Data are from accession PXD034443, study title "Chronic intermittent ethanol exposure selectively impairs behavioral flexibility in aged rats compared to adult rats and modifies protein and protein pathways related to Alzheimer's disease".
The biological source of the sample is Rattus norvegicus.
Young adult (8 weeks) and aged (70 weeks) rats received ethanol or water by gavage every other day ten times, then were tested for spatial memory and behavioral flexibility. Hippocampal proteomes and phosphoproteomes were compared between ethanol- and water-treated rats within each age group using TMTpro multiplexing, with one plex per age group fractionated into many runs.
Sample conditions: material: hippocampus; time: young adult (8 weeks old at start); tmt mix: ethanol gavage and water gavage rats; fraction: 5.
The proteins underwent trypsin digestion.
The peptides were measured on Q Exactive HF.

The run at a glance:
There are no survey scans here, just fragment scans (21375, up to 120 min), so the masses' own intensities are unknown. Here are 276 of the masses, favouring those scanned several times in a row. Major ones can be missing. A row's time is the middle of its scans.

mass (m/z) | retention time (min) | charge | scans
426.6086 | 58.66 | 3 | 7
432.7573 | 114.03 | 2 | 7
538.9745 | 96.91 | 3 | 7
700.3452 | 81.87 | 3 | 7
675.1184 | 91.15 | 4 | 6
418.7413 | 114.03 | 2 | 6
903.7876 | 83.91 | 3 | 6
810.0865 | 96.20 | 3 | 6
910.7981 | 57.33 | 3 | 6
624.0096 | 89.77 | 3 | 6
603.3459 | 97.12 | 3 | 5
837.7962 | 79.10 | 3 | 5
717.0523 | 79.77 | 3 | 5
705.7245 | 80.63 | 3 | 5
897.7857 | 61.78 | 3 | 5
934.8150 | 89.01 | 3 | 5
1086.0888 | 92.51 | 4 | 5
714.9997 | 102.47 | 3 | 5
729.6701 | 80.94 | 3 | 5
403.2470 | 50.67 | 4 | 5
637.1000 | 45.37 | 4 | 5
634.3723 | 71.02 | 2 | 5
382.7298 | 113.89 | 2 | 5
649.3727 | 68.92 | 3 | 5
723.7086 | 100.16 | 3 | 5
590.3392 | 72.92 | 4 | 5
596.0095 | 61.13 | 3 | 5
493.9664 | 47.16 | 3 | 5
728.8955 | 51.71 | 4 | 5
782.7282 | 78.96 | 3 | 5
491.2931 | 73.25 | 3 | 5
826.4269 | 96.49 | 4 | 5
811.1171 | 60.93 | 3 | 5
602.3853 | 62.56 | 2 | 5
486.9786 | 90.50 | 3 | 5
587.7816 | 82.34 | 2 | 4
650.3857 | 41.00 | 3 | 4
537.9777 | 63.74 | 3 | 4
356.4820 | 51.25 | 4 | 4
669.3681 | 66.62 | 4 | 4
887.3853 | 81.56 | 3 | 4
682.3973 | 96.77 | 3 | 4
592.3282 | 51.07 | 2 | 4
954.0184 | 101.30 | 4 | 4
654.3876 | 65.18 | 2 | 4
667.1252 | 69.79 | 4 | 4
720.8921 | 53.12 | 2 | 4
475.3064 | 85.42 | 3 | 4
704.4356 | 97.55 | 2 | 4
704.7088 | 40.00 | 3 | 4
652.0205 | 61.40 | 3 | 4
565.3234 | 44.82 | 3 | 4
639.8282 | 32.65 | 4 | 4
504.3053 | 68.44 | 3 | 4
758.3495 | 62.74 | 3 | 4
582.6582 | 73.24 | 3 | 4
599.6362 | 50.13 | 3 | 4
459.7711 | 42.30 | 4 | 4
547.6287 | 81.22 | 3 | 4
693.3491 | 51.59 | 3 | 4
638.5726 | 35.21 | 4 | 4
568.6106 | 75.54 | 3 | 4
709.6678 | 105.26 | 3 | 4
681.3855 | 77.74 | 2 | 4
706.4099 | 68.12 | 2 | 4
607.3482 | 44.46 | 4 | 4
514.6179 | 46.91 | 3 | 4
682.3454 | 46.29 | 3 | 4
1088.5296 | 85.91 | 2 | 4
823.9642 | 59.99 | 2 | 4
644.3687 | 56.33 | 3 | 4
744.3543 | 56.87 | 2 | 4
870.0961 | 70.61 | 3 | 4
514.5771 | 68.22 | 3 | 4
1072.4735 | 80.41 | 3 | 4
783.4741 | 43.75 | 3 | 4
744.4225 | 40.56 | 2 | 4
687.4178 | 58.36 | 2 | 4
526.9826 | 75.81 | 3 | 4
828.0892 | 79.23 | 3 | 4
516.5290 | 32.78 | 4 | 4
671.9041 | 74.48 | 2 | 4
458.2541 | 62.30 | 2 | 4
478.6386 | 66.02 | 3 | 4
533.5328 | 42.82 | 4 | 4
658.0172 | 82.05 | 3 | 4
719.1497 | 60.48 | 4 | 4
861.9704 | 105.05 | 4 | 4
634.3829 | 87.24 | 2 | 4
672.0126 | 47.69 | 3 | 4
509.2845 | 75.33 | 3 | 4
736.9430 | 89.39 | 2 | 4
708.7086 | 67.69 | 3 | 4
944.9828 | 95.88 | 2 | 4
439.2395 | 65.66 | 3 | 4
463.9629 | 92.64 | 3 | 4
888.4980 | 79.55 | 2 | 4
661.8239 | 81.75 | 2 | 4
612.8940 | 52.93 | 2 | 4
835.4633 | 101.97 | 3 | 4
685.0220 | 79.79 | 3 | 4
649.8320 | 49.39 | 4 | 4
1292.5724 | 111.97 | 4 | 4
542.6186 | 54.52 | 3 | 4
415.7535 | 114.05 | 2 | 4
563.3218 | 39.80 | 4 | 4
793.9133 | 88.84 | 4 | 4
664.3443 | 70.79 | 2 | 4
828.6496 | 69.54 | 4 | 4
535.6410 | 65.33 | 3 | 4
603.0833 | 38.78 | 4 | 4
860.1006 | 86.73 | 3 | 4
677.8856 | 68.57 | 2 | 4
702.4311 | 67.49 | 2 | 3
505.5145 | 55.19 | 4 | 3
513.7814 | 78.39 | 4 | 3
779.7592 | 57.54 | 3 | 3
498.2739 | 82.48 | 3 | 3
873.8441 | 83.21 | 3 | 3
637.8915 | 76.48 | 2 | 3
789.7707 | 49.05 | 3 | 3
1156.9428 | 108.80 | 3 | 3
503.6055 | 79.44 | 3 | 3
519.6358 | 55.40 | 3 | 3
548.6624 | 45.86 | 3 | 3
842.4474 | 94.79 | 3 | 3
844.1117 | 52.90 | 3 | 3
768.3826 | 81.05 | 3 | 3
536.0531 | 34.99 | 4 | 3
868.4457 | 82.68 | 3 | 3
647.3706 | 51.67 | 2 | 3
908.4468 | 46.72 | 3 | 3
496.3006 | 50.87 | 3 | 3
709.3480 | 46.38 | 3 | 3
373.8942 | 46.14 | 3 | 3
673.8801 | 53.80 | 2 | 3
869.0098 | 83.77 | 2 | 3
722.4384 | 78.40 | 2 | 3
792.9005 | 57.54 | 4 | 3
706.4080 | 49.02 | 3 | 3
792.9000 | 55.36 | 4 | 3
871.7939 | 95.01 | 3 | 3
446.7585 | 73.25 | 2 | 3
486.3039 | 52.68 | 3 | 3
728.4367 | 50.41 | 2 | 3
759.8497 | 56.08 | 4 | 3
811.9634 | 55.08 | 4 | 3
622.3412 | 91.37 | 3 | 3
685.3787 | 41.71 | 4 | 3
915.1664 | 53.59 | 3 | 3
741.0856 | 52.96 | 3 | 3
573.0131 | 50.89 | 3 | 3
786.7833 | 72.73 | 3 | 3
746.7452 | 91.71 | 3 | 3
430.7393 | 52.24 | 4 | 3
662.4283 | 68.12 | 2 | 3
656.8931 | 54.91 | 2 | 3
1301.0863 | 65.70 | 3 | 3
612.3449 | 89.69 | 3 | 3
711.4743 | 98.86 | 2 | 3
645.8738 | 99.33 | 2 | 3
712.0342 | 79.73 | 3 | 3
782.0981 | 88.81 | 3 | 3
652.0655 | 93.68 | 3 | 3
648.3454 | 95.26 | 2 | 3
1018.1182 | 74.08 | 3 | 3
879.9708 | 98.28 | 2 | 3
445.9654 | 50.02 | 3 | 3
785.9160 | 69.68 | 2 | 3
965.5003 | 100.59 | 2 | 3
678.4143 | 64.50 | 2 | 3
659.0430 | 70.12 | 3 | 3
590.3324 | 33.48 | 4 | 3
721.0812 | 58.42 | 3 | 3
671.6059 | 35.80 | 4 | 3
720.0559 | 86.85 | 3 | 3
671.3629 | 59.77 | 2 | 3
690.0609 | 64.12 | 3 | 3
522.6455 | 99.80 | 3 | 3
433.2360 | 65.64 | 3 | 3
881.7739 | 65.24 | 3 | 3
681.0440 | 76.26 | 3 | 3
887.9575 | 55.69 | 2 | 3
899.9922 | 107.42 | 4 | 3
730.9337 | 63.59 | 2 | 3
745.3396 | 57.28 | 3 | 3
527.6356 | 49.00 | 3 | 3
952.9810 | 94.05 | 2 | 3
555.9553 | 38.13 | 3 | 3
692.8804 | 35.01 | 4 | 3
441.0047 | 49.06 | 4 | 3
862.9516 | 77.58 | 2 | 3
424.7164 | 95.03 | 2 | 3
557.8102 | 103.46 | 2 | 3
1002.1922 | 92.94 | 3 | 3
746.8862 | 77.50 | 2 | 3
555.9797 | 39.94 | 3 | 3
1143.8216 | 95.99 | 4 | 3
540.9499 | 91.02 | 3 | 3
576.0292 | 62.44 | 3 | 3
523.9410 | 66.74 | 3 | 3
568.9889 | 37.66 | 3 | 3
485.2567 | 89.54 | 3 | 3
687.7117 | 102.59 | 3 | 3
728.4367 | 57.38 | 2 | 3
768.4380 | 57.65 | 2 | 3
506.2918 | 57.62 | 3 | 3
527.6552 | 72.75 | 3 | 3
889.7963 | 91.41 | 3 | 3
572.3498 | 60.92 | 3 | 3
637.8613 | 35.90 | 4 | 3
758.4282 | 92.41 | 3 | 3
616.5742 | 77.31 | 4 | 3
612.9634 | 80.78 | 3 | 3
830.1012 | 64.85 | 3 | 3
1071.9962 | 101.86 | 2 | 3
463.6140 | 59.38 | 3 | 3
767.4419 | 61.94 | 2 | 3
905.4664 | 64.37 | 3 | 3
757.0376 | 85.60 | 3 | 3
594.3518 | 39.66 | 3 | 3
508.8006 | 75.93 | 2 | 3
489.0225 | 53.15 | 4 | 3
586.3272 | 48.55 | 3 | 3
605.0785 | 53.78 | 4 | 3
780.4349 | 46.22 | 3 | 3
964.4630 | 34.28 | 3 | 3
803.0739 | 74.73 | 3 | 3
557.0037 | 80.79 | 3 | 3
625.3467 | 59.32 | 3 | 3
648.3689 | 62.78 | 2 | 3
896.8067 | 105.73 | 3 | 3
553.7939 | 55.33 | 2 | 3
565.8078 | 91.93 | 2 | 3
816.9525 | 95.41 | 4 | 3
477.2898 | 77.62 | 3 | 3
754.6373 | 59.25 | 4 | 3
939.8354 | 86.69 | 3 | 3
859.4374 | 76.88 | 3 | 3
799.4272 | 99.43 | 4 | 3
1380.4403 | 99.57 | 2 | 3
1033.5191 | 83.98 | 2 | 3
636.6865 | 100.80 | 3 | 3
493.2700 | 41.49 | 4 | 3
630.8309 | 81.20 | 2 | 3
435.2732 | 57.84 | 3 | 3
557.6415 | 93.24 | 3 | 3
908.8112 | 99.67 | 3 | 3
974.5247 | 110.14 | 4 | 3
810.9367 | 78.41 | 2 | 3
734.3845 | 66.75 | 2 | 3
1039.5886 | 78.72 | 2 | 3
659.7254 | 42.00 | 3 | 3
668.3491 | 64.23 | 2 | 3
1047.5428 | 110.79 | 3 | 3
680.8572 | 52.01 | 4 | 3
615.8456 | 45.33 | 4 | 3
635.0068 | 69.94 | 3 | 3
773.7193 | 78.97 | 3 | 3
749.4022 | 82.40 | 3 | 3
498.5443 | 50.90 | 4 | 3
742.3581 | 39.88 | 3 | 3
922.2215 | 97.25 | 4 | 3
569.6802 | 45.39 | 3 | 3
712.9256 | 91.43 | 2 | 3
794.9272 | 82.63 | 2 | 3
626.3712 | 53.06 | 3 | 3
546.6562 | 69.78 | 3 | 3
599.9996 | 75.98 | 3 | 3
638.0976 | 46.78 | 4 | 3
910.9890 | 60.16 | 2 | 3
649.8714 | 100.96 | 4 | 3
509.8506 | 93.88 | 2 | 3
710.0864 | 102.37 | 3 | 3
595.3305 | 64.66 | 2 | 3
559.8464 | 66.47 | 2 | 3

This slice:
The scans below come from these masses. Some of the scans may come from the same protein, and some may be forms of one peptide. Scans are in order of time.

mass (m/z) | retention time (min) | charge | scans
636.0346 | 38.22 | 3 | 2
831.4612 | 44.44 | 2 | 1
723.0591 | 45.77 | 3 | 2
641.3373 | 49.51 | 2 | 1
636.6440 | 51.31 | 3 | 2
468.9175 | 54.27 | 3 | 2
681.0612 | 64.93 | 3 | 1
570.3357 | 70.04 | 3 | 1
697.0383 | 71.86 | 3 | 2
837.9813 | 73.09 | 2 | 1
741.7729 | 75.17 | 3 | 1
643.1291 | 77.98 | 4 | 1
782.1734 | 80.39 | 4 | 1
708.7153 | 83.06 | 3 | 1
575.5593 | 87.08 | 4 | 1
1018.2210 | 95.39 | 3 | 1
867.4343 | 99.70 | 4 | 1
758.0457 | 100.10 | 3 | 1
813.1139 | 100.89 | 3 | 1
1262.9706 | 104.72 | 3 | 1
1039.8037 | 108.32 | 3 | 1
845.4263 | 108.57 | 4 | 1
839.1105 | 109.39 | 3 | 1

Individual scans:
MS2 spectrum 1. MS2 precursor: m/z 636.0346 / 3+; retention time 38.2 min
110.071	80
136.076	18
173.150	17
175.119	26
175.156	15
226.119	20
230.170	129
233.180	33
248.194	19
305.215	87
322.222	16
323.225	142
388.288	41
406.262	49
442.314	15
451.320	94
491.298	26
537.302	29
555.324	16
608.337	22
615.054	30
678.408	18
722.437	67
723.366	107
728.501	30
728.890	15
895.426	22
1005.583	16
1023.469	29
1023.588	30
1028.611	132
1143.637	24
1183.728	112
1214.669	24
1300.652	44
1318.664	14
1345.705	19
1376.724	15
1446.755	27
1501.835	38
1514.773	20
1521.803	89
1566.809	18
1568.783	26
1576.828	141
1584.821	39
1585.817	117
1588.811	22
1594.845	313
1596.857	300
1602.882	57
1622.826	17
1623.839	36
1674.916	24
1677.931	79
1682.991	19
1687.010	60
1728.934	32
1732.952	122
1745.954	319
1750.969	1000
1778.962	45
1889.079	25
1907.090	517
Interpreted peaks: 305.215 cleaved tag | 406.262 b1+ | 442.314 y2++ | 451.320 y1+ | 537.302 b2+ | 608.337 b3+ | 723.366 b4+ | 1023.469 b7+ | 1183.728 y5+
Leading candidate: [+304.2071]-TMADGNEK[+304.2071]K[+304.2071], probability 90%
Source protein: 14-3-3 protein eta (Ywhah, P68511)

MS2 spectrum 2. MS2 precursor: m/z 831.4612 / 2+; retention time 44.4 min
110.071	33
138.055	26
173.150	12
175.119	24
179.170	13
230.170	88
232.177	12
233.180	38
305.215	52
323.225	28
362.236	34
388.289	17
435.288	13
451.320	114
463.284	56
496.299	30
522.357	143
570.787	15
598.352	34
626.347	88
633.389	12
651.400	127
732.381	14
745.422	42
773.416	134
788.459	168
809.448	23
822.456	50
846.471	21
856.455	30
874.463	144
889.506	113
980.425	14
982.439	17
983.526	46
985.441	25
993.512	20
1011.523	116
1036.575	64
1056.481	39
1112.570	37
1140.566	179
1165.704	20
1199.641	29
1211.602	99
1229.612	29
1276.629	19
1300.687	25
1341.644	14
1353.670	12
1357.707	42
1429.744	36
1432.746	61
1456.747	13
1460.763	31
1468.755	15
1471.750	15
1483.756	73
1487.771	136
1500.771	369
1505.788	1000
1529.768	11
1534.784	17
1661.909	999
Interpreted peaks: 110.071 imm(H) | 305.215 cleaved tag | 362.236 b1+ | 435.288 a2+ | 451.320 y1+ | 463.284 b2+ | 522.357 y2+ | 570.787 b7++ | 598.352 a3+ | 626.347 b3+ | 633.389 y3-H2O+ | 651.400 y3+ | 745.422 a4+ | 773.416 b4+ | 788.459 y4+ | 822.456 precursor-H2O++ | 846.471 a5+ | 856.455 b5-H2O+ | 874.463 b5+ | 889.506 y5+ | 983.526 a6+ | 993.512 b6-H2O+ | 1011.523 b6+ | 1036.575 y6+ | 1112.570 a7+ | 1140.566 b7+ | 1199.641 y7+ | 1211.602 b8+ | 1300.687 y8+ | 1661.909 precursor+
Leading candidate: [+304.2071]-GTYFTHEAK[+304.2071], probability 99%
Source protein: Cell adhesion molecule 1 (Cadm1, Q6AYP5)

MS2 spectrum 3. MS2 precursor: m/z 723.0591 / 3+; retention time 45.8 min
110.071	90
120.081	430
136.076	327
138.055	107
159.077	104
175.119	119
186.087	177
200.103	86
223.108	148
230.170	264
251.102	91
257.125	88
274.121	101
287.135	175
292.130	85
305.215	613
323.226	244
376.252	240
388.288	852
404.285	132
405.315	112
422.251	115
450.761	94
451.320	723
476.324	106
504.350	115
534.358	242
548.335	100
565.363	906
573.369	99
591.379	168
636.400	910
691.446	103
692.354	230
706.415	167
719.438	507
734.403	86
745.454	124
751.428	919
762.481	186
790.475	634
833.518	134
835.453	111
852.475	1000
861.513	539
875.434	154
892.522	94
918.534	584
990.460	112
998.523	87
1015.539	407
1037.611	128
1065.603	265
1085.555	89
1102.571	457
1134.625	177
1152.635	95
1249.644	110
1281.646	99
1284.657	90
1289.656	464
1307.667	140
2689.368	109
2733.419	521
Interpreted peaks: 120.081 imm(F) | 136.076 imm(Y) | 159.077 int TG | 186.087 int GQ | 200.103 int QA | 223.108 int SY-CO | 251.102 int SY | 257.125 int GQA | 274.121 int GFS-H2O | 287.135 int TGQ | 292.130 int GFS | 305.215 cleaved tag | 405.315 a1+ | 422.251 b6-H2O++ | 450.761 b7-H2O++ | 451.320 y1+ | 534.358 b2+ | 548.335 y2-NH3+ | 565.363 y2+ | 573.369 b3-H2O+ | 591.379 b3+ | 636.400 y3+ | 691.446 a4+ | 719.438 b4+ | 734.403 y4-NH3+ | 751.428 y4+ | 762.481 a5+ | 790.475 b5+ | 833.518 a6+ | 835.453 y5-NH3+ | 852.475 y5+ | 861.513 b6+ | 918.534 b7+ | 1015.539 y6+ | 1037.611 a8+ | 1065.603 b8+ | 1085.555 y7-NH3+ | 1102.571 y7+ | 1134.625 b9-H2O+ | 1152.635 b9+ | 1249.644 y8+
Leading candidate: K[+304.2071]TGQAAGFSYTDANK[+304.2071], probability 98%
Source protein: Cytochrome c, somatic (Cycs, P62898)

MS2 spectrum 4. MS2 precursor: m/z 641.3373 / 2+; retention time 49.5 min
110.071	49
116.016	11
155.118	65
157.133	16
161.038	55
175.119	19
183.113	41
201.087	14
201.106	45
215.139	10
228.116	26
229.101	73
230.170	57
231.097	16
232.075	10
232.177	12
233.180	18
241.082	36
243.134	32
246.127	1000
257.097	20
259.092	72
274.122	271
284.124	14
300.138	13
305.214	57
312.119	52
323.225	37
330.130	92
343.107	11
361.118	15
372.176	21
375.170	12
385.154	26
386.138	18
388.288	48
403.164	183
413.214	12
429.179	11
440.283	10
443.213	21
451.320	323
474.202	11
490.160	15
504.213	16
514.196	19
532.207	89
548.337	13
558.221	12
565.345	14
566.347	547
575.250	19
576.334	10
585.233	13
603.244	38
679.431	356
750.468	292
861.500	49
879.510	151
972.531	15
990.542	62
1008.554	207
Interpreted peaks: 201.087 int EA | 215.139 int IE-CO | 231.097 int EE-CO | 241.082 int EE-H2O | 243.134 int IE | 246.127 a2+ | 259.092 int EE | 274.122 b2+ | 305.214 cleaved tag | 312.119 int EEA-H2O | 330.130 int EEA | 372.176 int IEE | 375.170 a3+ | 385.154 b3-H2O+ | 403.164 b3+ | 443.213 int IEEA | 451.320 y1+ | 504.213 a4+ | 514.196 b4-H2O+ | 532.207 b4+ | 548.337 y2-H2O+ | 566.347 y2+ | 575.250 a5+ | 585.233 b5-H2O+ | 603.244 b5+ | 679.431 y3+ | 750.468 y4+ | 861.500 y5-H2O+ | 879.510 y5+ | 990.542 y6-H2O+ | 1008.554 y6+
Leading candidate: C[+57.0215]IEEAIDK[+304.2071], probability 99%
Source protein: Glutamine synthetase (Glul, P09606)

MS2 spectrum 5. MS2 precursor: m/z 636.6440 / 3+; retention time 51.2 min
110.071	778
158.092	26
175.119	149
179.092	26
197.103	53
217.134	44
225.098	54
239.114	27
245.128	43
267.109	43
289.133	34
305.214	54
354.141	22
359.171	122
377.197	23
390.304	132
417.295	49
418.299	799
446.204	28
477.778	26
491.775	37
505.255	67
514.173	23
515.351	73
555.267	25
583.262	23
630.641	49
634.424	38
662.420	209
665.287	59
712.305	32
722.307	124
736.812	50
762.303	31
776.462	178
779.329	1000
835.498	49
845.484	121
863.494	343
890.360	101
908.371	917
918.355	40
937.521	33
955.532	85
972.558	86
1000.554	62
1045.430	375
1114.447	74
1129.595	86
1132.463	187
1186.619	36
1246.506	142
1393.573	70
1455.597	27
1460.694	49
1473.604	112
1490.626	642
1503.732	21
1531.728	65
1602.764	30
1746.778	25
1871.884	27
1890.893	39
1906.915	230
Interpreted peaks: 110.071 imm(H) | 158.092 y1-NH3+ | 175.119 y1+ | 197.103 int SH-CO | 217.134 int PF-CO | 225.098 int SH | 239.114 int HE-CO | 245.128 int PF | 267.109 int HE | 289.133 y2-NH3+ | 305.214 cleaved tag | 354.141 int SHE | 359.171 int PFN | 377.197 y3+ | 390.304 a1+ | 418.299 b1+ | 446.204 int PFNS | 491.775 b6-H2O++ | 505.255 y5+ | 515.351 b2+ | 583.262 int PFNSH | 630.641 precursor-H2O+++ | 634.424 a3+ | 662.420 b3+ | 665.287 y6+ | 712.305 int PFNSHE | 722.307 y7+ | 736.812 y14-H2O++ | 762.303 y8-NH3+ | 776.462 b4+ | 779.329 y8+ | 835.498 a5+ | 845.484 b5-H2O+ | 863.494 b5+ | 890.360 y9-H2O+ | 908.371 y9+ | 972.558 a6+ | 1000.554 b6+ | 1045.430 y10+ | 1114.447 y11-H2O+ | 1129.595 b7+ | 1132.463 y11+ | 1186.619 b8+ | 1246.506 y12+ | 1393.573 y13+ | 1460.694 b11+ | 1473.604 y14-NH3+ | 1490.626 y14+ | 1503.732 a12+ | 1531.728 b12+ | 1602.764 b13+
Leading candidate: [+304.2071]-IPFNSHEGGC[+57.0215]GAAMR, probability 99%
Source protein: ADP-ribosylhydrolase ARH1 (Adprh, Q02589)

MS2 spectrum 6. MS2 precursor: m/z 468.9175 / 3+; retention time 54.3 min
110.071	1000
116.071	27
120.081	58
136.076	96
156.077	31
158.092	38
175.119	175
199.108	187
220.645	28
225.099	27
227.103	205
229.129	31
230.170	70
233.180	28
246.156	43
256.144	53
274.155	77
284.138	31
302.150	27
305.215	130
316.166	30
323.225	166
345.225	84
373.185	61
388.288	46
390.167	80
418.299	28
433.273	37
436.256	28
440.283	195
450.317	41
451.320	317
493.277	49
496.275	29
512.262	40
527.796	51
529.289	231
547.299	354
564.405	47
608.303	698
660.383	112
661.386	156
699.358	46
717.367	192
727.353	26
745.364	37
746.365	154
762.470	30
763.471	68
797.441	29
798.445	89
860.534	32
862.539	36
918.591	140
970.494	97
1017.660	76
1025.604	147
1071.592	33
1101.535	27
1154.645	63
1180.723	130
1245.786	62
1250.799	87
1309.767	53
Interpreted peaks: 110.071 imm(H) | 158.092 y1-NH3+ | 175.119 y1+ | 229.129 y2-NH3+ | 246.156 y2+ | 274.155 y4++ | 302.150 int W[+15.9949]V | 305.215 cleaved tag | 316.166 int LW[+15.9949] | 345.225 y3+ | 373.185 b4++ | 436.256 b1+ | 493.277 b2+ | 529.289 y4-H2O+ | 547.299 y4+ | 608.303 b3+ | 660.383 y5+ | 717.367 a4+ | 727.353 b4-H2O+ | 745.364 b4+ | 797.441 y6+
Leading candidate: [+304.2071]-MGDHLW[+15.9949]VAR, probability 90%
Source protein: Glutamine synthetase (Glul, P09606)

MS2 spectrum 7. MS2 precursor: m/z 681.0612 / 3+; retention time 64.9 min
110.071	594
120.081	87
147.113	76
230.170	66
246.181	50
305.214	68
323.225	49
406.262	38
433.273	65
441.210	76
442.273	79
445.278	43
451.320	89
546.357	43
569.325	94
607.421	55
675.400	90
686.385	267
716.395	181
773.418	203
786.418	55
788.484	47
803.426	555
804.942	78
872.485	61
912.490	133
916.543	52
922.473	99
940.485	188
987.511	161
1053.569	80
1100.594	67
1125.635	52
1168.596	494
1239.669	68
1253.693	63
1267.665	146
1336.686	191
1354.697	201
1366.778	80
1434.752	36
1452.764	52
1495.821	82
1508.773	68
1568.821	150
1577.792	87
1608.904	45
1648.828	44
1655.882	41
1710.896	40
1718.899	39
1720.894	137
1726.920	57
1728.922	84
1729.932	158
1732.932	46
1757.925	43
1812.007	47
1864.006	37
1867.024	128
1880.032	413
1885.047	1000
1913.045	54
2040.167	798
Interpreted peaks: 120.081 imm(F) | 305.214 cleaved tag | 433.273 b1+ | 451.320 y1+ | 546.357 b2+ | 607.421 y2+ | 675.400 b3+ | 788.484 b4+ | 916.543 b5+ | 1125.635 y7+ | 1253.693 y8+ | 1366.778 y9+ | 1434.752 b10+ | 1495.821 y10+ | 1608.904 y11+
Leading candidate: [+304.2071]-QIEIQFAQGDRK[+304.2071], probability 90%
Source protein: Serine and arginine rich splicing factor 10 (Srsf10, A0A8I6A795)

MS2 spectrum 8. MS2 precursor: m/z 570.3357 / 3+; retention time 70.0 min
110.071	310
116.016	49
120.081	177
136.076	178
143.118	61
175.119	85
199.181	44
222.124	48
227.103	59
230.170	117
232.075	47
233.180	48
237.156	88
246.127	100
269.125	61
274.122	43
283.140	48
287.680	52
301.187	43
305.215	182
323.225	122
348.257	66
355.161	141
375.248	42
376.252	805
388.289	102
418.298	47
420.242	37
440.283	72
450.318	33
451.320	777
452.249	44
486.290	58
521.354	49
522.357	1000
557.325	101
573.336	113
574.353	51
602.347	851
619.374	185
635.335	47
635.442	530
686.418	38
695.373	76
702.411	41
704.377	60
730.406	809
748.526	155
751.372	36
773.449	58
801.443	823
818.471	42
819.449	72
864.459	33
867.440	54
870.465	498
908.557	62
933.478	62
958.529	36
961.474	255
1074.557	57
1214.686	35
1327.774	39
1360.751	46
Interpreted peaks: 227.103 int PE | 232.075 int AC[+57.0215] | 246.127 int C[+57.0215]L-CO | 274.122 int C[+57.0215]L | 305.215 cleaved tag | 348.257 a1+ | 355.161 int PEQ | 376.252 b1+ | 451.320 y1+ | 522.357 y2+ | 574.353 a3+ | 602.347 b3+ | 635.442 y3+ | 702.411 a4+ | 730.406 b4+ | 748.526 y4+ | 773.449 a5+ | 801.443 b5+ | 908.557 y5+ | 933.478 a6+ | 961.474 b6+ | 1074.557 b7+
Leading candidate: [+304.2071]-APEQAC[+57.0215]LLAK[+304.2071], probability 99%
Source protein: 14-3-3 protein eta (Ywhah, P68511)

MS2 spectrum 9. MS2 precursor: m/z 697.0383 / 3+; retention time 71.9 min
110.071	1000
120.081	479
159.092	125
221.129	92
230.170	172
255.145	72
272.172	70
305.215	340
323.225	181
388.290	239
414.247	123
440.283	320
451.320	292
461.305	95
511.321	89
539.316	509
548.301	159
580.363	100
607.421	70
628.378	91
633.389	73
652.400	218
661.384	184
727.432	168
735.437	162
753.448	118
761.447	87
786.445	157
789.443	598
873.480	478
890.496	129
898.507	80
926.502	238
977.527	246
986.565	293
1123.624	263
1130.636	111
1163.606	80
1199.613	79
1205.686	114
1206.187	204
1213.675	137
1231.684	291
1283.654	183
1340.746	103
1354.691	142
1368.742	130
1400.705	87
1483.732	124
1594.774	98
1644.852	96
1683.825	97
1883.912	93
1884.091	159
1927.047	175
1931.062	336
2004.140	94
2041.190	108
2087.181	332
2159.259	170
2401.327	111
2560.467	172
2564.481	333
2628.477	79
Interpreted peaks: 110.071 imm(H) | 120.081 imm(F) | 159.092 imm(W) | 305.215 cleaved tag | 451.320 y1+ | 548.301 b2+ | 580.363 y2+ | 633.389 a3+ | 661.384 b3+ | 727.432 y3+ | 761.447 a4+ | 789.443 b4+ | 890.496 y4+ | 898.507 a5+ | 926.502 b5+ | 977.527 y5+ | 1163.606 y6+ | 1199.613 b7+
Leading candidate: [+304.2071]-ENLQHWSYFEK[+304.2071], probability 99%
Source protein: ADP-ribosylhydrolase ARH1 (Adprh, Q02589)

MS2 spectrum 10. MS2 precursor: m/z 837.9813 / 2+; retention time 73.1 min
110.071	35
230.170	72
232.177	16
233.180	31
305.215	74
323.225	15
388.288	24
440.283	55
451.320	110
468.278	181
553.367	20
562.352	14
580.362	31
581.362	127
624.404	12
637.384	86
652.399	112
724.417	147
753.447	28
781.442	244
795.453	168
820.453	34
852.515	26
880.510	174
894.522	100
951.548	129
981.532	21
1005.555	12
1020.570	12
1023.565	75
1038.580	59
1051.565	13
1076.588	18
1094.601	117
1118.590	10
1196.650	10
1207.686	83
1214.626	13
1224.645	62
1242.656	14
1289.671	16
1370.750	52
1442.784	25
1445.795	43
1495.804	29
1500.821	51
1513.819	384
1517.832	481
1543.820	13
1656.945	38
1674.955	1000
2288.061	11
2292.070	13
Interpreted peaks: 305.215 cleaved tag | 440.283 a1+ | 451.320 y1+ | 468.278 b1+ | 553.367 a2+ | 562.352 y2-H2O+ | 580.362 y2+ | 581.362 b2+ | 624.404 a3+ | 637.384 y3+ | 652.399 b3+ | 724.417 y4+ | 753.447 a4+ | 781.442 b4+ | 795.453 y5+ | 852.515 a5+ | 880.510 b5+ | 894.522 y6+ | 951.548 b6+ | 1005.555 y7-H2O+ | 1020.570 b7-H2O+ | 1023.565 y7+ | 1038.580 b7+ | 1076.588 y8-H2O+ | 1094.601 y8+ | 1196.650 a9+ | 1207.686 y9+ | 1224.645 b9+ | 1674.955 precursor+
Leading candidate: [+304.2071]-YLAEVASGEK[+304.2071], probability 99%
Source protein: 14-3-3 protein eta (Ywhah, P68511)

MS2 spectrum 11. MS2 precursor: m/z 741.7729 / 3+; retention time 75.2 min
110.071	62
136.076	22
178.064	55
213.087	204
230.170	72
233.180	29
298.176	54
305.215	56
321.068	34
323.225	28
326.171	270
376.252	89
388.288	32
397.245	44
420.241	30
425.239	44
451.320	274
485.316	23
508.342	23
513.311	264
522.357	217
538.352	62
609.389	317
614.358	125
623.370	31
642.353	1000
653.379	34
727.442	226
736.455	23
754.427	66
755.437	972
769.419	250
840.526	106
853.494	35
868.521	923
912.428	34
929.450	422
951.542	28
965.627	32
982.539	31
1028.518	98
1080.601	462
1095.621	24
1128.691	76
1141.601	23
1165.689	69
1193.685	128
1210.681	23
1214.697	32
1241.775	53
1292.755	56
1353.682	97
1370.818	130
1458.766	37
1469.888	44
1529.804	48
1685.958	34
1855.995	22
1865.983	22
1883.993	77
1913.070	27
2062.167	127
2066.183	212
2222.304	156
Interpreted peaks: 136.076 imm(Y) | 305.215 cleaved tag | 420.241 b1+ | 451.320 y1+ | 538.352 y2+ | 653.379 y3+ | 754.427 y4+ | 853.494 y5+ | 965.627 b3+ | 982.539 y6+ | 1095.621 y7+ | 1128.691 b4+ | 1241.775 b5+ | 1370.818 b6+ | 1469.888 b7+ | 1685.958 b9+
Leading candidate: [+304.2071]-DK[+304.2071]LYLEVTDSK[+304.2071], probability 90%
Source protein: General vesicular transport factor p115 (Uso1, P41542)
Another precursor seems to contribute: [+304.2071]-AHEILPDLVC[+57.0215]C[+57.0215]SAK[+304.2071] (3+, m/z 741.07): 513.311 b2+ | 522.357 y2+ | 609.389 y3+ | 642.353 b3+ | 755.437 b4+ | 769.419 y4+ | 868.521 b5+ | 929.450 y5+ | 1028.518 y6+ | 1080.601 b7+ | 1141.601 y7+ | 1193.685 b8+ | 1292.755 b9+ | 1353.682 y9+

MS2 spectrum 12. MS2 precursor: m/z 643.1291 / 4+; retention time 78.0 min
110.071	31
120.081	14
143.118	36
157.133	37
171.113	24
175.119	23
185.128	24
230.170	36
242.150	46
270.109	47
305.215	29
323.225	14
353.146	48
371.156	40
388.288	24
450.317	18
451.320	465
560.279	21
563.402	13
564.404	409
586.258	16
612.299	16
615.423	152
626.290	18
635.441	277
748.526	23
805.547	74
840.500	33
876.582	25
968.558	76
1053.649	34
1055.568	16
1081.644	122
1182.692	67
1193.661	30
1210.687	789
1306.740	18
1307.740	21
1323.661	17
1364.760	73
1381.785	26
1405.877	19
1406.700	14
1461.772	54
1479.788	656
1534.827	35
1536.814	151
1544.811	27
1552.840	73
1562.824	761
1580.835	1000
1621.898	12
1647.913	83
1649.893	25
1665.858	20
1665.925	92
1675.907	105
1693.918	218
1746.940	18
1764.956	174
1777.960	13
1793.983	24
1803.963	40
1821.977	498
Interpreted peaks: 110.071 imm(H) | 143.118 int GL-CO | 157.133 int LA-CO | 171.113 int GL | 185.128 int LA | 242.150 int QL | 270.109 int PGD | 305.215 cleaved tag | 371.156 int PGDT | 451.320 y1+ | 564.404 y2+ | 635.441 y3+ | 748.526 y4+ | 805.547 y5+ | 840.500 b4+ | 876.582 y6+ | 968.558 b5+ | 1053.649 a6+ | 1081.644 b6+ | 1182.692 a7+ | 1193.661 b7-NH3+ | 1210.687 b7+ | 1307.740 b8+ | 1364.760 b9+ | 1461.772 b10-H2O+ | 1479.788 b10+ | 1552.840 a11+ | 1562.824 b11-H2O+ | 1580.835 b11+ | 1665.925 a12+ | 1675.907 b12-H2O+ | 1693.918 b12+ | 1746.940 b13-H2O+ | 1764.956 b13+ | 1793.983 a14+ | 1803.963 b14-H2O+ | 1821.977 b14+
Leading candidate: [+304.2071]-RLEHQLEPGDTLAGLALK[+304.2071], probability 99%
Source protein: LysM and putative peptidoglycan-binding domain-containing protein 1 (Lysmd1, Q5HZA4)

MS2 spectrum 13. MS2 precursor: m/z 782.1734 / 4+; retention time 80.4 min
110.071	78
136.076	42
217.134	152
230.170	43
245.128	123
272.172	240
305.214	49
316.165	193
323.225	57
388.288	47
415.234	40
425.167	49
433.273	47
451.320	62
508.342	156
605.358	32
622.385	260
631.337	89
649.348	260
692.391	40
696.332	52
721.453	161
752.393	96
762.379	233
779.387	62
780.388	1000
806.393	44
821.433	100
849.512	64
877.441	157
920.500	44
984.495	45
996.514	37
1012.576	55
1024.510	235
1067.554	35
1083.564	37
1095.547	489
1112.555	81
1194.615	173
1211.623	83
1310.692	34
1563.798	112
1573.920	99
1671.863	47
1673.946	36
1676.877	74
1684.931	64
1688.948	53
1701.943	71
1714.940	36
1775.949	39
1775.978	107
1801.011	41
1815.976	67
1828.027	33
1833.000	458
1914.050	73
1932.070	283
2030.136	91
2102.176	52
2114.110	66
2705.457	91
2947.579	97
Interpreted peaks: 136.076 imm(Y) | 217.134 int PF-CO | 245.128 int PF | 305.214 cleaved tag | 316.165 int PFA | 415.234 int PFAV | 433.273 b1+ | 451.320 y1+ | 508.342 y2+ | 605.358 y3-NH3+ | 622.385 y3+ | 631.337 b3-H2O+ | 649.348 b3+ | 692.391 int GSDK[+304.2071] | 721.453 y4+ | 752.393 a4+ | 762.379 b4-H2O+ | 780.388 b4+ | 849.512 y5+ | 877.441 b5+ | 996.514 a6+ | 1012.576 y6+ | 1024.510 b6+ | 1067.554 a7+ | 1095.547 b7+ | 1194.615 b8+ | 1573.920 y8+ | 1688.948 y9+ | 1775.978 y10+ | 1815.976 y11-NH3+ | 1833.000 y11+ | 1914.050 y12-H2O+ | 1932.070 y12+ | 2102.176 y14+ | 2114.110 b14+
Leading candidate: [+304.2071]-QESMPFAVVGSDK[+304.2071]EYQVNGK[+304.2071], probability 99%
Source protein: Neuronal-specific septin-3 (Septin3, Q9WU34)

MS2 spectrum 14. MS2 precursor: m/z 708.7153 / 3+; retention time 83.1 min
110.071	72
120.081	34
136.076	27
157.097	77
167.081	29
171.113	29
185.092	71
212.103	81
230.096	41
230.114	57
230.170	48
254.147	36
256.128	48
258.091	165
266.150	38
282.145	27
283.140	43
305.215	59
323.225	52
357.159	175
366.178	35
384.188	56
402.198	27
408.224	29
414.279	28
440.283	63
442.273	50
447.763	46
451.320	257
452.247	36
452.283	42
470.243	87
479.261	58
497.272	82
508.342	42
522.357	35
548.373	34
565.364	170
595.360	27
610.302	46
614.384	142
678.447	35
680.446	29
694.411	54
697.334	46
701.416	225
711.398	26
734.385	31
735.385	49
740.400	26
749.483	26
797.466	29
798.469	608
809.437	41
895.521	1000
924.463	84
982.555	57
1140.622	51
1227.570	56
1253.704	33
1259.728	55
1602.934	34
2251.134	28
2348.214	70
Interpreted peaks: 136.076 imm(Y) | 157.097 int SP-CO | 167.081 int SP-H2O | 171.113 int LG | 185.092 int SP | 212.103 b3-H2O+ | 230.096 int PC[+57.0215]-CO | 230.114 b3+ | 258.091 int PC[+57.0215] | 282.145 int SPP | 283.140 b4-H2O+ | 305.215 cleaved tag | 357.159 int PC[+57.0215]V | 384.188 b5-H2O+ | 402.198 b5+ | 451.320 y1+ | 470.243 int LPC[+57.0215]V | 497.272 b6-H2O+ | 614.384 y2+ | 701.416 y3+ | 798.469 y4+ | 895.521 y5+ | 982.555 y6+ | 1140.622 y8+ | 1253.704 y9+
Leading candidate: GATATLPC[+57.0215]VLGTSPPSYK[+304.2071], probability 99%
Source protein: Hyaluronan and proteoglycan link protein 2 (Hapln2, A6J644)

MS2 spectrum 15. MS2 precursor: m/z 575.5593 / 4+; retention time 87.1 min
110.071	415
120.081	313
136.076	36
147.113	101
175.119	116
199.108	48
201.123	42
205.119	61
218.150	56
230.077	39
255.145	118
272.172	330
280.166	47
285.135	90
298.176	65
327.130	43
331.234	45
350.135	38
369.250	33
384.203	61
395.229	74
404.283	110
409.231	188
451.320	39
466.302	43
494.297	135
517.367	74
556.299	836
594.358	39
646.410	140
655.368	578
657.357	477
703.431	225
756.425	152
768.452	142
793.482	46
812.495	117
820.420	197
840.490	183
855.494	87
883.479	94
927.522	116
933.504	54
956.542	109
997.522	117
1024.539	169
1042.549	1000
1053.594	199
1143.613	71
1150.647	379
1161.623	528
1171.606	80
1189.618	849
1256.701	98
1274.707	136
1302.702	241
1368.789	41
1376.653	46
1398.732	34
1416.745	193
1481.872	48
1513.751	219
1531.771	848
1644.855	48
Interpreted peaks: 110.071 imm(H) | 120.081 imm(F) | 175.119 y1+ | 205.119 y3++ | 230.077 int ND | 255.145 y2-NH3+ | 272.172 y2+ | 285.135 int FH | 350.135 int SDF | 384.203 int VFH | 404.283 b1+ | 409.231 y3+ | 517.367 b2+ | 556.299 y4+ | 646.410 b3+ | 655.368 y5+ | 703.431 b4+ | 768.452 y6+ | 812.495 a5+ | 840.490 b5+ | 883.479 y7+ | 927.522 b6+ | 997.522 y8+ | 1024.539 b7-H2O+ | 1042.549 b7+ | 1161.623 a8+ | 1171.606 b8-H2O+ | 1189.618 b8+ | 1274.707 a9+ | 1302.702 b9+ | 1398.732 b10-H2O+ | 1416.745 b10+ | 1513.751 b11-H2O+ | 1531.771 b11+ | 1644.855 b12+
Leading candidate: [+304.2071]-VLEGHSDFINDLVFHPR, probability 99%
Source protein: Nucleoporin 37 (Nup37, A0A8I6GDJ4)

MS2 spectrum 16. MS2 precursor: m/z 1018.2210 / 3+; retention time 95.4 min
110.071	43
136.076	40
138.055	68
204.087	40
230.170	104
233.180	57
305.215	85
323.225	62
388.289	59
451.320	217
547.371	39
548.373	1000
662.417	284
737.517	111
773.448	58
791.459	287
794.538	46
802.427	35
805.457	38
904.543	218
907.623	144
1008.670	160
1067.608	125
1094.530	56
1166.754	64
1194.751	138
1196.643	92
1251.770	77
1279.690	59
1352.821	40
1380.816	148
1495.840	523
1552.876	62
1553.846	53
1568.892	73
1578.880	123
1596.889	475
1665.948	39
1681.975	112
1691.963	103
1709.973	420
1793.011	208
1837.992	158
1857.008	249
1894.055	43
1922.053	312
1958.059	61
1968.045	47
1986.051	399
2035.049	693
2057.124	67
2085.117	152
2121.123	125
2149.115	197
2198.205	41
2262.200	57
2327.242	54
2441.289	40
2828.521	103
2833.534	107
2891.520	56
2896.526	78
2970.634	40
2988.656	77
Interpreted peaks: 136.076 imm(Y) | 305.215 cleaved tag | 451.320 y1+ | 548.373 y2+ | 662.417 y3+ | 737.517 b1+ | 773.448 y4-H2O+ | 791.459 y4+ | 794.538 b2+ | 904.543 y5+ | 907.623 b3+ | 1008.670 b4+ | 1067.608 y6+ | 1166.754 a5+ | 1194.751 b5+ | 1196.643 y7+ | 1251.770 b6+ | 1279.690 y8-CH4SO+ | 1352.821 a7+ | 1380.816 b7+ | 1495.840 b8+ | 1568.892 a9+ | 1578.880 b9-H2O+ | 1596.889 b9+ | 1681.975 a10+ | 1691.963 b10-H2O+ | 1709.973 b10+ | 1793.011 b11-CH4SO+ | 1857.008 b11+ | 1922.053 b12-CH4SO+ | 1958.059 a12+ | 1968.045 b12-H2O+ | 1986.051 b12+ | 2085.117 b13-CH4SO+ | 2121.123 a13+ | 2149.115 b13+ | 2198.205 b14-CH4SO+ | 2262.200 b14+ | 2327.242 b15-CH4SO+ | 2441.289 b16-CH4SO+
Leading candidate: [+304.2071]-K[+304.2071]GITWGEDTLM[+15.9949]EYLENPK[+304.2071], probability 99%
Source protein: Cytochrome c, somatic (Cycs, P62898)

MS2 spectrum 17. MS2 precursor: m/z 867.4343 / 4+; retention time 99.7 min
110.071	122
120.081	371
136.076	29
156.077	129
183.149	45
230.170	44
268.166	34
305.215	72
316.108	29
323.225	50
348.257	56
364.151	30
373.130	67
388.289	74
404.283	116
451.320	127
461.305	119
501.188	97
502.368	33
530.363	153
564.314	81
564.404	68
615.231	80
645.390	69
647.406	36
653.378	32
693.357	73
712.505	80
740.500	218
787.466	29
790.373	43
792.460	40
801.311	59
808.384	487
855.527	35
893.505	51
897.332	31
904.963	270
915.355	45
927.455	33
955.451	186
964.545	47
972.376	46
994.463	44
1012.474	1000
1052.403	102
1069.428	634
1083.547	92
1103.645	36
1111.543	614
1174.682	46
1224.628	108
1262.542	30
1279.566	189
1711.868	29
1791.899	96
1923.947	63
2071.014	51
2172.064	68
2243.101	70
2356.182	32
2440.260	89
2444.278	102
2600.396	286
Interpreted peaks: 110.071 imm(H) | 120.081 imm(F) | 156.077 y1+ | 268.166 int IPG | 305.215 cleaved tag | 316.108 y2+ | 364.151 int TFD | 373.130 y3+ | 404.283 b1+ | 501.188 y5+ | 502.368 int PK[+304.2071]-CO | 530.363 int PK[+304.2071] | 564.314 b2+ | 615.231 y6+ | 645.390 int DPK[+304.2071] | 693.357 b3+ | 740.500 int PK[+304.2071]PI | 790.373 b4-H2O+ | 792.460 int FDPK[+304.2071] | 801.311 y7+ | 808.384 b4+ | 904.963 y14++ | 915.355 y8+ | 927.455 a5+ | 955.451 b5+ | 972.376 y9+ | 994.463 b6-H2O+ | 1012.474 b6+ | 1052.403 y10-NH3+ | 1069.428 y10+ | 1083.547 a7+ | 1111.543 b7+ | 1224.628 b8+ | 1262.542 y12-NH3+ | 1279.566 y12+ | 1711.868 y13+ | 1791.899 y14-NH3+ | 1923.947 y15+ | 2071.014 y16+ | 2172.064 y17+ | 2243.101 y18+ | 2356.182 y19+
Leading candidate: [+304.2071]-VC[+57.0215]EDFGVIATFDPK[+304.2071]PIPGNWNGAGC[+57.0215]H, probability 99%
Source protein: Glutamine synthetase (Glul, P09606)

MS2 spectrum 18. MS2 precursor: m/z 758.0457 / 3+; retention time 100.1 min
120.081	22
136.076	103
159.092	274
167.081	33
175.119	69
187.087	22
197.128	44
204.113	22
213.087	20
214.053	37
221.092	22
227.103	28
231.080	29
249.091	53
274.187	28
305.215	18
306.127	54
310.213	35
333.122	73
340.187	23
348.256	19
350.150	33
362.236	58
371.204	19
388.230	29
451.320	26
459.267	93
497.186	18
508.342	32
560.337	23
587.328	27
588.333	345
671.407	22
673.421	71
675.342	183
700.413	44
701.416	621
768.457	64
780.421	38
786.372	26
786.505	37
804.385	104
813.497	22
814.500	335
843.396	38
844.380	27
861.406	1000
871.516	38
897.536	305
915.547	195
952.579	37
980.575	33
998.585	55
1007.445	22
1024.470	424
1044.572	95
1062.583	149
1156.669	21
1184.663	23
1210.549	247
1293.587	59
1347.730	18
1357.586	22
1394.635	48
Interpreted peaks: no assignments
Leading candidate: no peptide assigned

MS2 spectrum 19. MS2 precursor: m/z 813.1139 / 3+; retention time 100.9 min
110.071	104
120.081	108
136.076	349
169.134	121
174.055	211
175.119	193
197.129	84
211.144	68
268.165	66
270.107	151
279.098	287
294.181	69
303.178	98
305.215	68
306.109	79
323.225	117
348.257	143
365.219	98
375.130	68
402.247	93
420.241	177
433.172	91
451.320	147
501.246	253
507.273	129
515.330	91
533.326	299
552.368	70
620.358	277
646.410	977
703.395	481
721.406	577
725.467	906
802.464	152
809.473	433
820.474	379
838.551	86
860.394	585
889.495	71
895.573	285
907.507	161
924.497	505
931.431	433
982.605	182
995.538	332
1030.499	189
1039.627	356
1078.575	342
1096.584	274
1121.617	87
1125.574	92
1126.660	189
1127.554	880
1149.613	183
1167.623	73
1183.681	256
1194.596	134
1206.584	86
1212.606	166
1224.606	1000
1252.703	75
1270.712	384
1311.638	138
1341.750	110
Interpreted peaks: 136.076 imm(Y) | 175.119 y1+ | 211.144 int LP | 268.165 int GLP | 279.098 int YD | 303.178 y2+ | 305.215 cleaved tag | 402.247 y3+ | 420.241 b1+ | 515.330 y4+ | 533.326 b2+ | 646.410 b3+ | 725.467 y6+ | 809.473 b4+ | 838.551 y7+ | 895.573 y8+ | 924.497 b5+ | 982.605 y9+ | 995.538 b6+ | 1039.627 y10+ | 1078.575 b7-H2O+ | 1096.584 b7+ | 1126.660 y11+ | 1149.613 b8-H2O+ | 1167.623 b8+ | 1183.681 y12+ | 1252.703 y13-H2O+ | 1270.712 y13+ | 1341.750 y14+
Leading candidate: [+304.2071]-DLIYDATASGSGSGLPLLVQR, probability 99%
Source protein: Activin receptor type-1C (Acvr1c, F1LQM3)

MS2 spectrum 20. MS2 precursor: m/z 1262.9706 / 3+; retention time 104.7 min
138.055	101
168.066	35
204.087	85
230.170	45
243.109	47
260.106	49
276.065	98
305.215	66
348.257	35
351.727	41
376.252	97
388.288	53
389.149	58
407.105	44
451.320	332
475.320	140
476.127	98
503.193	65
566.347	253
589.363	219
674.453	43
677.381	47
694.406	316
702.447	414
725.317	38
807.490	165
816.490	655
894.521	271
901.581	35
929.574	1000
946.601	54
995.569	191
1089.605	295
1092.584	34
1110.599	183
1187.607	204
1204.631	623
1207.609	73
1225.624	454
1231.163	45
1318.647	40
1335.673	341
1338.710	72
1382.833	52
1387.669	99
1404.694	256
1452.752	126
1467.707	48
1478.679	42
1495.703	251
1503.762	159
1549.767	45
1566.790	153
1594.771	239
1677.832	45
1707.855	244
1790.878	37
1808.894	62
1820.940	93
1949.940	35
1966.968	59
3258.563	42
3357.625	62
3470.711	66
Interpreted peaks: 243.109 int NQ | 260.106 int C[+57.0215]V | 276.065 int C[+57.0215]D | 305.215 cleaved tag | 348.257 a1+ | 376.252 b1+ | 389.149 int LC[+57.0215]D | 407.105 int C[+57.0215]DM | 451.320 y1+ | 475.320 b2+ | 503.193 int NLC[+57.0215]D | 566.347 y2+ | 589.363 b3+ | 674.453 a4+ | 677.381 y3-NH3+ | 694.406 y3+ | 702.447 b4+ | 807.490 y4+ | 816.490 b5+ | 894.521 y5+ | 901.581 a6+ | 929.574 b6+ | 995.569 y6+ | 1089.605 b7+ | 1092.584 y7-H2O+ | 1110.599 y7+ | 1187.607 b8-NH3+ | 1204.631 b8+ | 1207.609 y8-H2O+ | 1225.624 y8+ | 1318.647 b9-NH3+ | 1335.673 b9+ | 1338.710 y9+ | 1452.752 y10+ | 1467.707 a10+ | 1478.679 b10-NH3+ | 1495.703 b10+ | 1549.767 y11-NH3+ | 1566.790 y11+ | 1594.771 b11+ | 1677.832 y12-NH3+ | 1707.855 b12+ | 1790.878 y13-H2O+ | 1808.894 y13+ | 1820.940 b13+ | 1949.940 y15-NH3+ | 1966.968 y15+
Leading candidate: [+304.2071]-AVNINLC[+57.0215]DMC[+57.0215]VILSANQNNIDDTSLQDK[+304.2071], probability 99%
Source protein: Calcium-activated potassium channel subunit alpha-1 (Kcnma1, Q62976)

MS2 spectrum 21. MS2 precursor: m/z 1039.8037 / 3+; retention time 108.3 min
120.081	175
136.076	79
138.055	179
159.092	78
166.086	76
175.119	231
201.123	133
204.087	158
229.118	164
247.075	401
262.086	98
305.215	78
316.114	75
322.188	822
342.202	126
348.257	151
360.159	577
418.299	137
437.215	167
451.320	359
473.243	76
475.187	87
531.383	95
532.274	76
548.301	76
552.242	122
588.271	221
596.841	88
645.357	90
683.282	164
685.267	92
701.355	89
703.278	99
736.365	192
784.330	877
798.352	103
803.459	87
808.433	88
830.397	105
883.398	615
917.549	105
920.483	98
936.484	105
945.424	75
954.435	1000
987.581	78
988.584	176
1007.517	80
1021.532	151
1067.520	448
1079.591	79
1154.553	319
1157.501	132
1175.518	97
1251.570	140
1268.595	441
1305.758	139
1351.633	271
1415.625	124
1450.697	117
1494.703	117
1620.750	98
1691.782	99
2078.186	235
Interpreted peaks: 120.081 imm(F) | 175.119 y1+ | 201.123 int SL | 229.118 int DL | 247.075 b2+ | 262.086 int M[+15.9949]N | 316.114 int DAE | 322.188 y2+ | 342.202 int DLI | 360.159 b3+ | 437.215 y3+ | 473.243 b4+ | 552.242 y4+ | 588.271 b5+ | 683.282 y5+ | 701.355 b6+ | 784.330 y6+ | 830.397 b7+ | 883.398 y7+ | 945.424 b8+ | 954.435 y8+ | 1067.520 y9+ | 1154.553 y10+ | 1157.501 b10-H2O+ | 1175.518 b10+ | 1251.570 y11-NH3+ | 1268.595 y11+ | 1351.633 y12-CH4SO+ | 1415.625 y12+ | 1450.697 y13-CH4SO+
Leading candidate: MDLIDLEDETIDAEVM[+15.9949]NSLAVTMDDFR, probability 99%
Source protein: Transitional endoplasmic reticulum ATPase (Vcp, P46462)

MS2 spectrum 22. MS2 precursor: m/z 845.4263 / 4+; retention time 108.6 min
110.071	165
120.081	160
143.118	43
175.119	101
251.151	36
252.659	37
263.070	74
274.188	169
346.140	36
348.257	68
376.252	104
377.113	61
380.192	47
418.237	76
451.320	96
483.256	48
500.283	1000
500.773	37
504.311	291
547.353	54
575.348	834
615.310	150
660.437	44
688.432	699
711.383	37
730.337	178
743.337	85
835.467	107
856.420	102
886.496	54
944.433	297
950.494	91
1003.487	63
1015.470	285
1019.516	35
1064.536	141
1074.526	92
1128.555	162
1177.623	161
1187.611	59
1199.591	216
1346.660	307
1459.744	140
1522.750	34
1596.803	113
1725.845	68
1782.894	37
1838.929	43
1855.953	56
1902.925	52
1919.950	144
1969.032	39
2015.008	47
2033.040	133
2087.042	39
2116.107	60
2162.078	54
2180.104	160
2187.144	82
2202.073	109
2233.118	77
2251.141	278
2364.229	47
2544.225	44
Interpreted peaks: 110.071 imm(H) | 120.081 imm(F) | 175.119 y1+ | 251.151 int HL | 263.070 int M[+15.9949]D | 274.188 y2+ | 348.257 a1+ | 376.252 b1+ | 377.113 int M[+15.9949]DN | 380.192 int IEH | 483.256 y4-NH3+ | 500.283 y4+ | 504.311 b2+ | 547.353 a3+ | 575.348 b3+ | 615.310 y5+ | 660.437 a4+ | 688.432 b4+ | 730.337 y6+ | 835.467 b5+ | 886.496 b6-CH4SO+ | 944.433 y8+ | 950.494 b6+ | 1015.470 y9+ | 1064.536 b7+ | 1128.555 y10+ | 1177.623 b8+ | 1199.591 y11+ | 1346.660 y12+ | 1459.744 y13+ | 1522.750 b11-H2O+ | 1596.803 y14+ | 1725.845 y15+ | 1782.894 b13+ | 1838.929 y16+ | 1855.953 b14-CH4SO+ | 1902.925 b14-NH3+ | 1919.950 b14+ | 1969.032 b15-CH4SO+ | 2015.008 b15-H2O+ | 2033.040 b15+ | 2087.042 y18+ | 2116.107 b16-CH4SO+ | 2162.078 b16-H2O+ | 2180.104 b16+ | 2187.144 b17-CH4SO+ | 2202.073 y19+ | 2233.118 b17-H2O+ | 2251.141 b17+ | 2364.229 b18+ | 2544.225 y22+
Leading candidate: [+304.2071]-AQALM[+15.9949]DNIDTFIEHLFALAVDDDPEVR, probability 99%
Source protein: Transportin 2 (Tnpo2, D3ZER6)

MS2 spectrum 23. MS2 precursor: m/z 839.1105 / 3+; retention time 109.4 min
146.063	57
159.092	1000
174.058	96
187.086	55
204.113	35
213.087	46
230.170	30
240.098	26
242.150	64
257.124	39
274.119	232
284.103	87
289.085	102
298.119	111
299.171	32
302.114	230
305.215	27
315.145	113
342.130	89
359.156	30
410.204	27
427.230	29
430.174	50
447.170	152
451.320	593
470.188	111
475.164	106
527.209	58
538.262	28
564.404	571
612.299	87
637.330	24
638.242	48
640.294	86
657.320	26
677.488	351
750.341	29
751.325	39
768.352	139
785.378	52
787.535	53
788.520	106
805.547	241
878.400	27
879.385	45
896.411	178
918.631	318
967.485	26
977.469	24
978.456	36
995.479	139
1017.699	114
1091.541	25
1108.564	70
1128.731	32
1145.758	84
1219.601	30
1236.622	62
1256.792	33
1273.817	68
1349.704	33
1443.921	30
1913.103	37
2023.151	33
Interpreted peaks: 146.063 a1+ | 159.092 imm(W) | 174.058 b1+ | 213.087 int PD | 242.150 int LQ | 257.124 int QQ | 274.119 int DW-CO | 289.085 b2+ | 299.171 int QGL | 302.114 int DW | 305.215 cleaved tag | 315.145 int WQ | 342.130 int PDE | 427.230 int QGLQ | 430.174 int DWQ | 447.170 a3+ | 451.320 y1+ | 470.188 int QPDE | 475.164 b3+ | 527.209 int PDEQG | 564.404 y2+ | 640.294 int PDEQGL | 677.488 y3+ | 787.535 y4-H2O+ | 788.520 y4-NH3+ | 805.547 y4+ | 918.631 y5+ | 1017.699 y6+ | 1128.731 y7-NH3+ | 1145.758 y7+ | 1256.792 y8-NH3+ | 1273.817 y8+ | 1443.921 y10+ | 1913.103 y14+ | 2023.151 y15-H2O+
Leading candidate: [+42.0106]-MDWQPDEQGLQQVLQLLK[+304.2071], probability 99%
Source protein: Transportin 2 (Tnpo2, D3ZER6)

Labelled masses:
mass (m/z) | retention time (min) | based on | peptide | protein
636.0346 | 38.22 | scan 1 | [+304.2071]-TMADGNEK[+304.2071]K[+304.2071] | Ywhah
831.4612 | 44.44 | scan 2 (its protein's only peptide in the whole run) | [+304.2071]-GTYFTHEAK[+304.2071] | Cadm1 (rests on one peptide)
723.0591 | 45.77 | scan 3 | K[+304.2071]TGQAAGFSYTDANK[+304.2071] | Cycs
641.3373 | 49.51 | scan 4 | C[+57.0215]IEEAIDK[+304.2071] | Glul
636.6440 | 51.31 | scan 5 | [+304.2071]-IPFNSHEGGC[+57.0215]GAAMR | Adprh
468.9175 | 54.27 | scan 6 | [+304.2071]-MGDHLW[+15.9949]VAR | Glul
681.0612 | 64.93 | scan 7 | [+304.2071]-QIEIQFAQGDRK[+304.2071] | Srsf10
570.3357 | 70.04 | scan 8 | [+304.2071]-APEQAC[+57.0215]LLAK[+304.2071] | Ywhah
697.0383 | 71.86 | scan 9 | [+304.2071]-ENLQHWSYFEK[+304.2071] | Adprh
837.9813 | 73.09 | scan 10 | [+304.2071]-YLAEVASGEK[+304.2071] | Ywhah
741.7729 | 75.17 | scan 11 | [+304.2071]-DK[+304.2071]LYLEVTDSK[+304.2071] | Uso1
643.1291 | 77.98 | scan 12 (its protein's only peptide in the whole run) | [+304.2071]-RLEHQLEPGDTLAGLALK[+304.2071] | Lysmd1 (rests on one peptide)
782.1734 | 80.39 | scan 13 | [+304.2071]-QESMPFAVVGSDK[+304.2071]EYQVNGK[+304.2071] | Septin3
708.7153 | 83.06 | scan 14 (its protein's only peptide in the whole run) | GATATLPC[+57.0215]VLGTSPPSYK[+304.2071] | Hapln2 (rests on one peptide)
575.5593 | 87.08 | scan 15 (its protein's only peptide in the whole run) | [+304.2071]-VLEGHSDFINDLVFHPR | Nup37 (rests on one peptide)
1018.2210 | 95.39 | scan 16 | [+304.2071]-K[+304.2071]GITWGEDTLM[+15.9949]EYLENPK[+304.2071] | Cycs
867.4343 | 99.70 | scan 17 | [+304.2071]-VC[+57.0215]EDFGVIATFDPK[+304.2071]PIPGNWNGAGC[+57.0215]H | Glul
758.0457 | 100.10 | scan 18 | not assigned | -
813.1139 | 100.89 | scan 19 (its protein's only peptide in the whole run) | [+304.2071]-DLIYDATASGSGSGLPLLVQR | Acvr1c (rests on one peptide)
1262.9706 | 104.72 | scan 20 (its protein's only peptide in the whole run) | [+304.2071]-AVNINLC[+57.0215]DMC[+57.0215]VILSANQNNIDDTSLQDK[+304.2071] | Kcnma1 (rests on one peptide)
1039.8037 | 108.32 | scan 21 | MDLIDLEDETIDAEVM[+15.9949]NSLAVTMDDFR | Vcp
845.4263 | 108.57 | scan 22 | [+304.2071]-AQALM[+15.9949]DNIDTFIEHLFALAVDDDPEVR | Tnpo2
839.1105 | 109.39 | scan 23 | [+42.0106]-MDWQPDEQGLQQVLQLLK[+304.2071] | Tnpo2

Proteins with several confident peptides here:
- Scans 1, 8 and 10: 3 peptides of 14-3-3 protein eta (Ywhah, P68511). These scans cover residues 70-78, 133-142 and 189-198 of its 246 residues.
- Scans 3 and 16: 2 peptides of Cytochrome c, somatic (Cycs, P62898). These scans cover residues 40-54 and 56-73 of its 105 residues.
- Scans 4, 6 and 17: 3 peptides of Glutamine synthetase (Glul, P09606). These scans cover residues 214-222, 228-253 and 269-276 of its 373 residues.
- Scans 5 and 9: 2 peptides of ADP-ribosylhydrolase ARH1 (Adprh, Q02589). These scans cover residues 125-139 and 220-230 of its 362 residues.
- Scans 22 and 23: 2 peptides of Transportin 2 (Tnpo2, D3ZER6). These scans cover residues 1-18 and 204-230 of its 913 residues.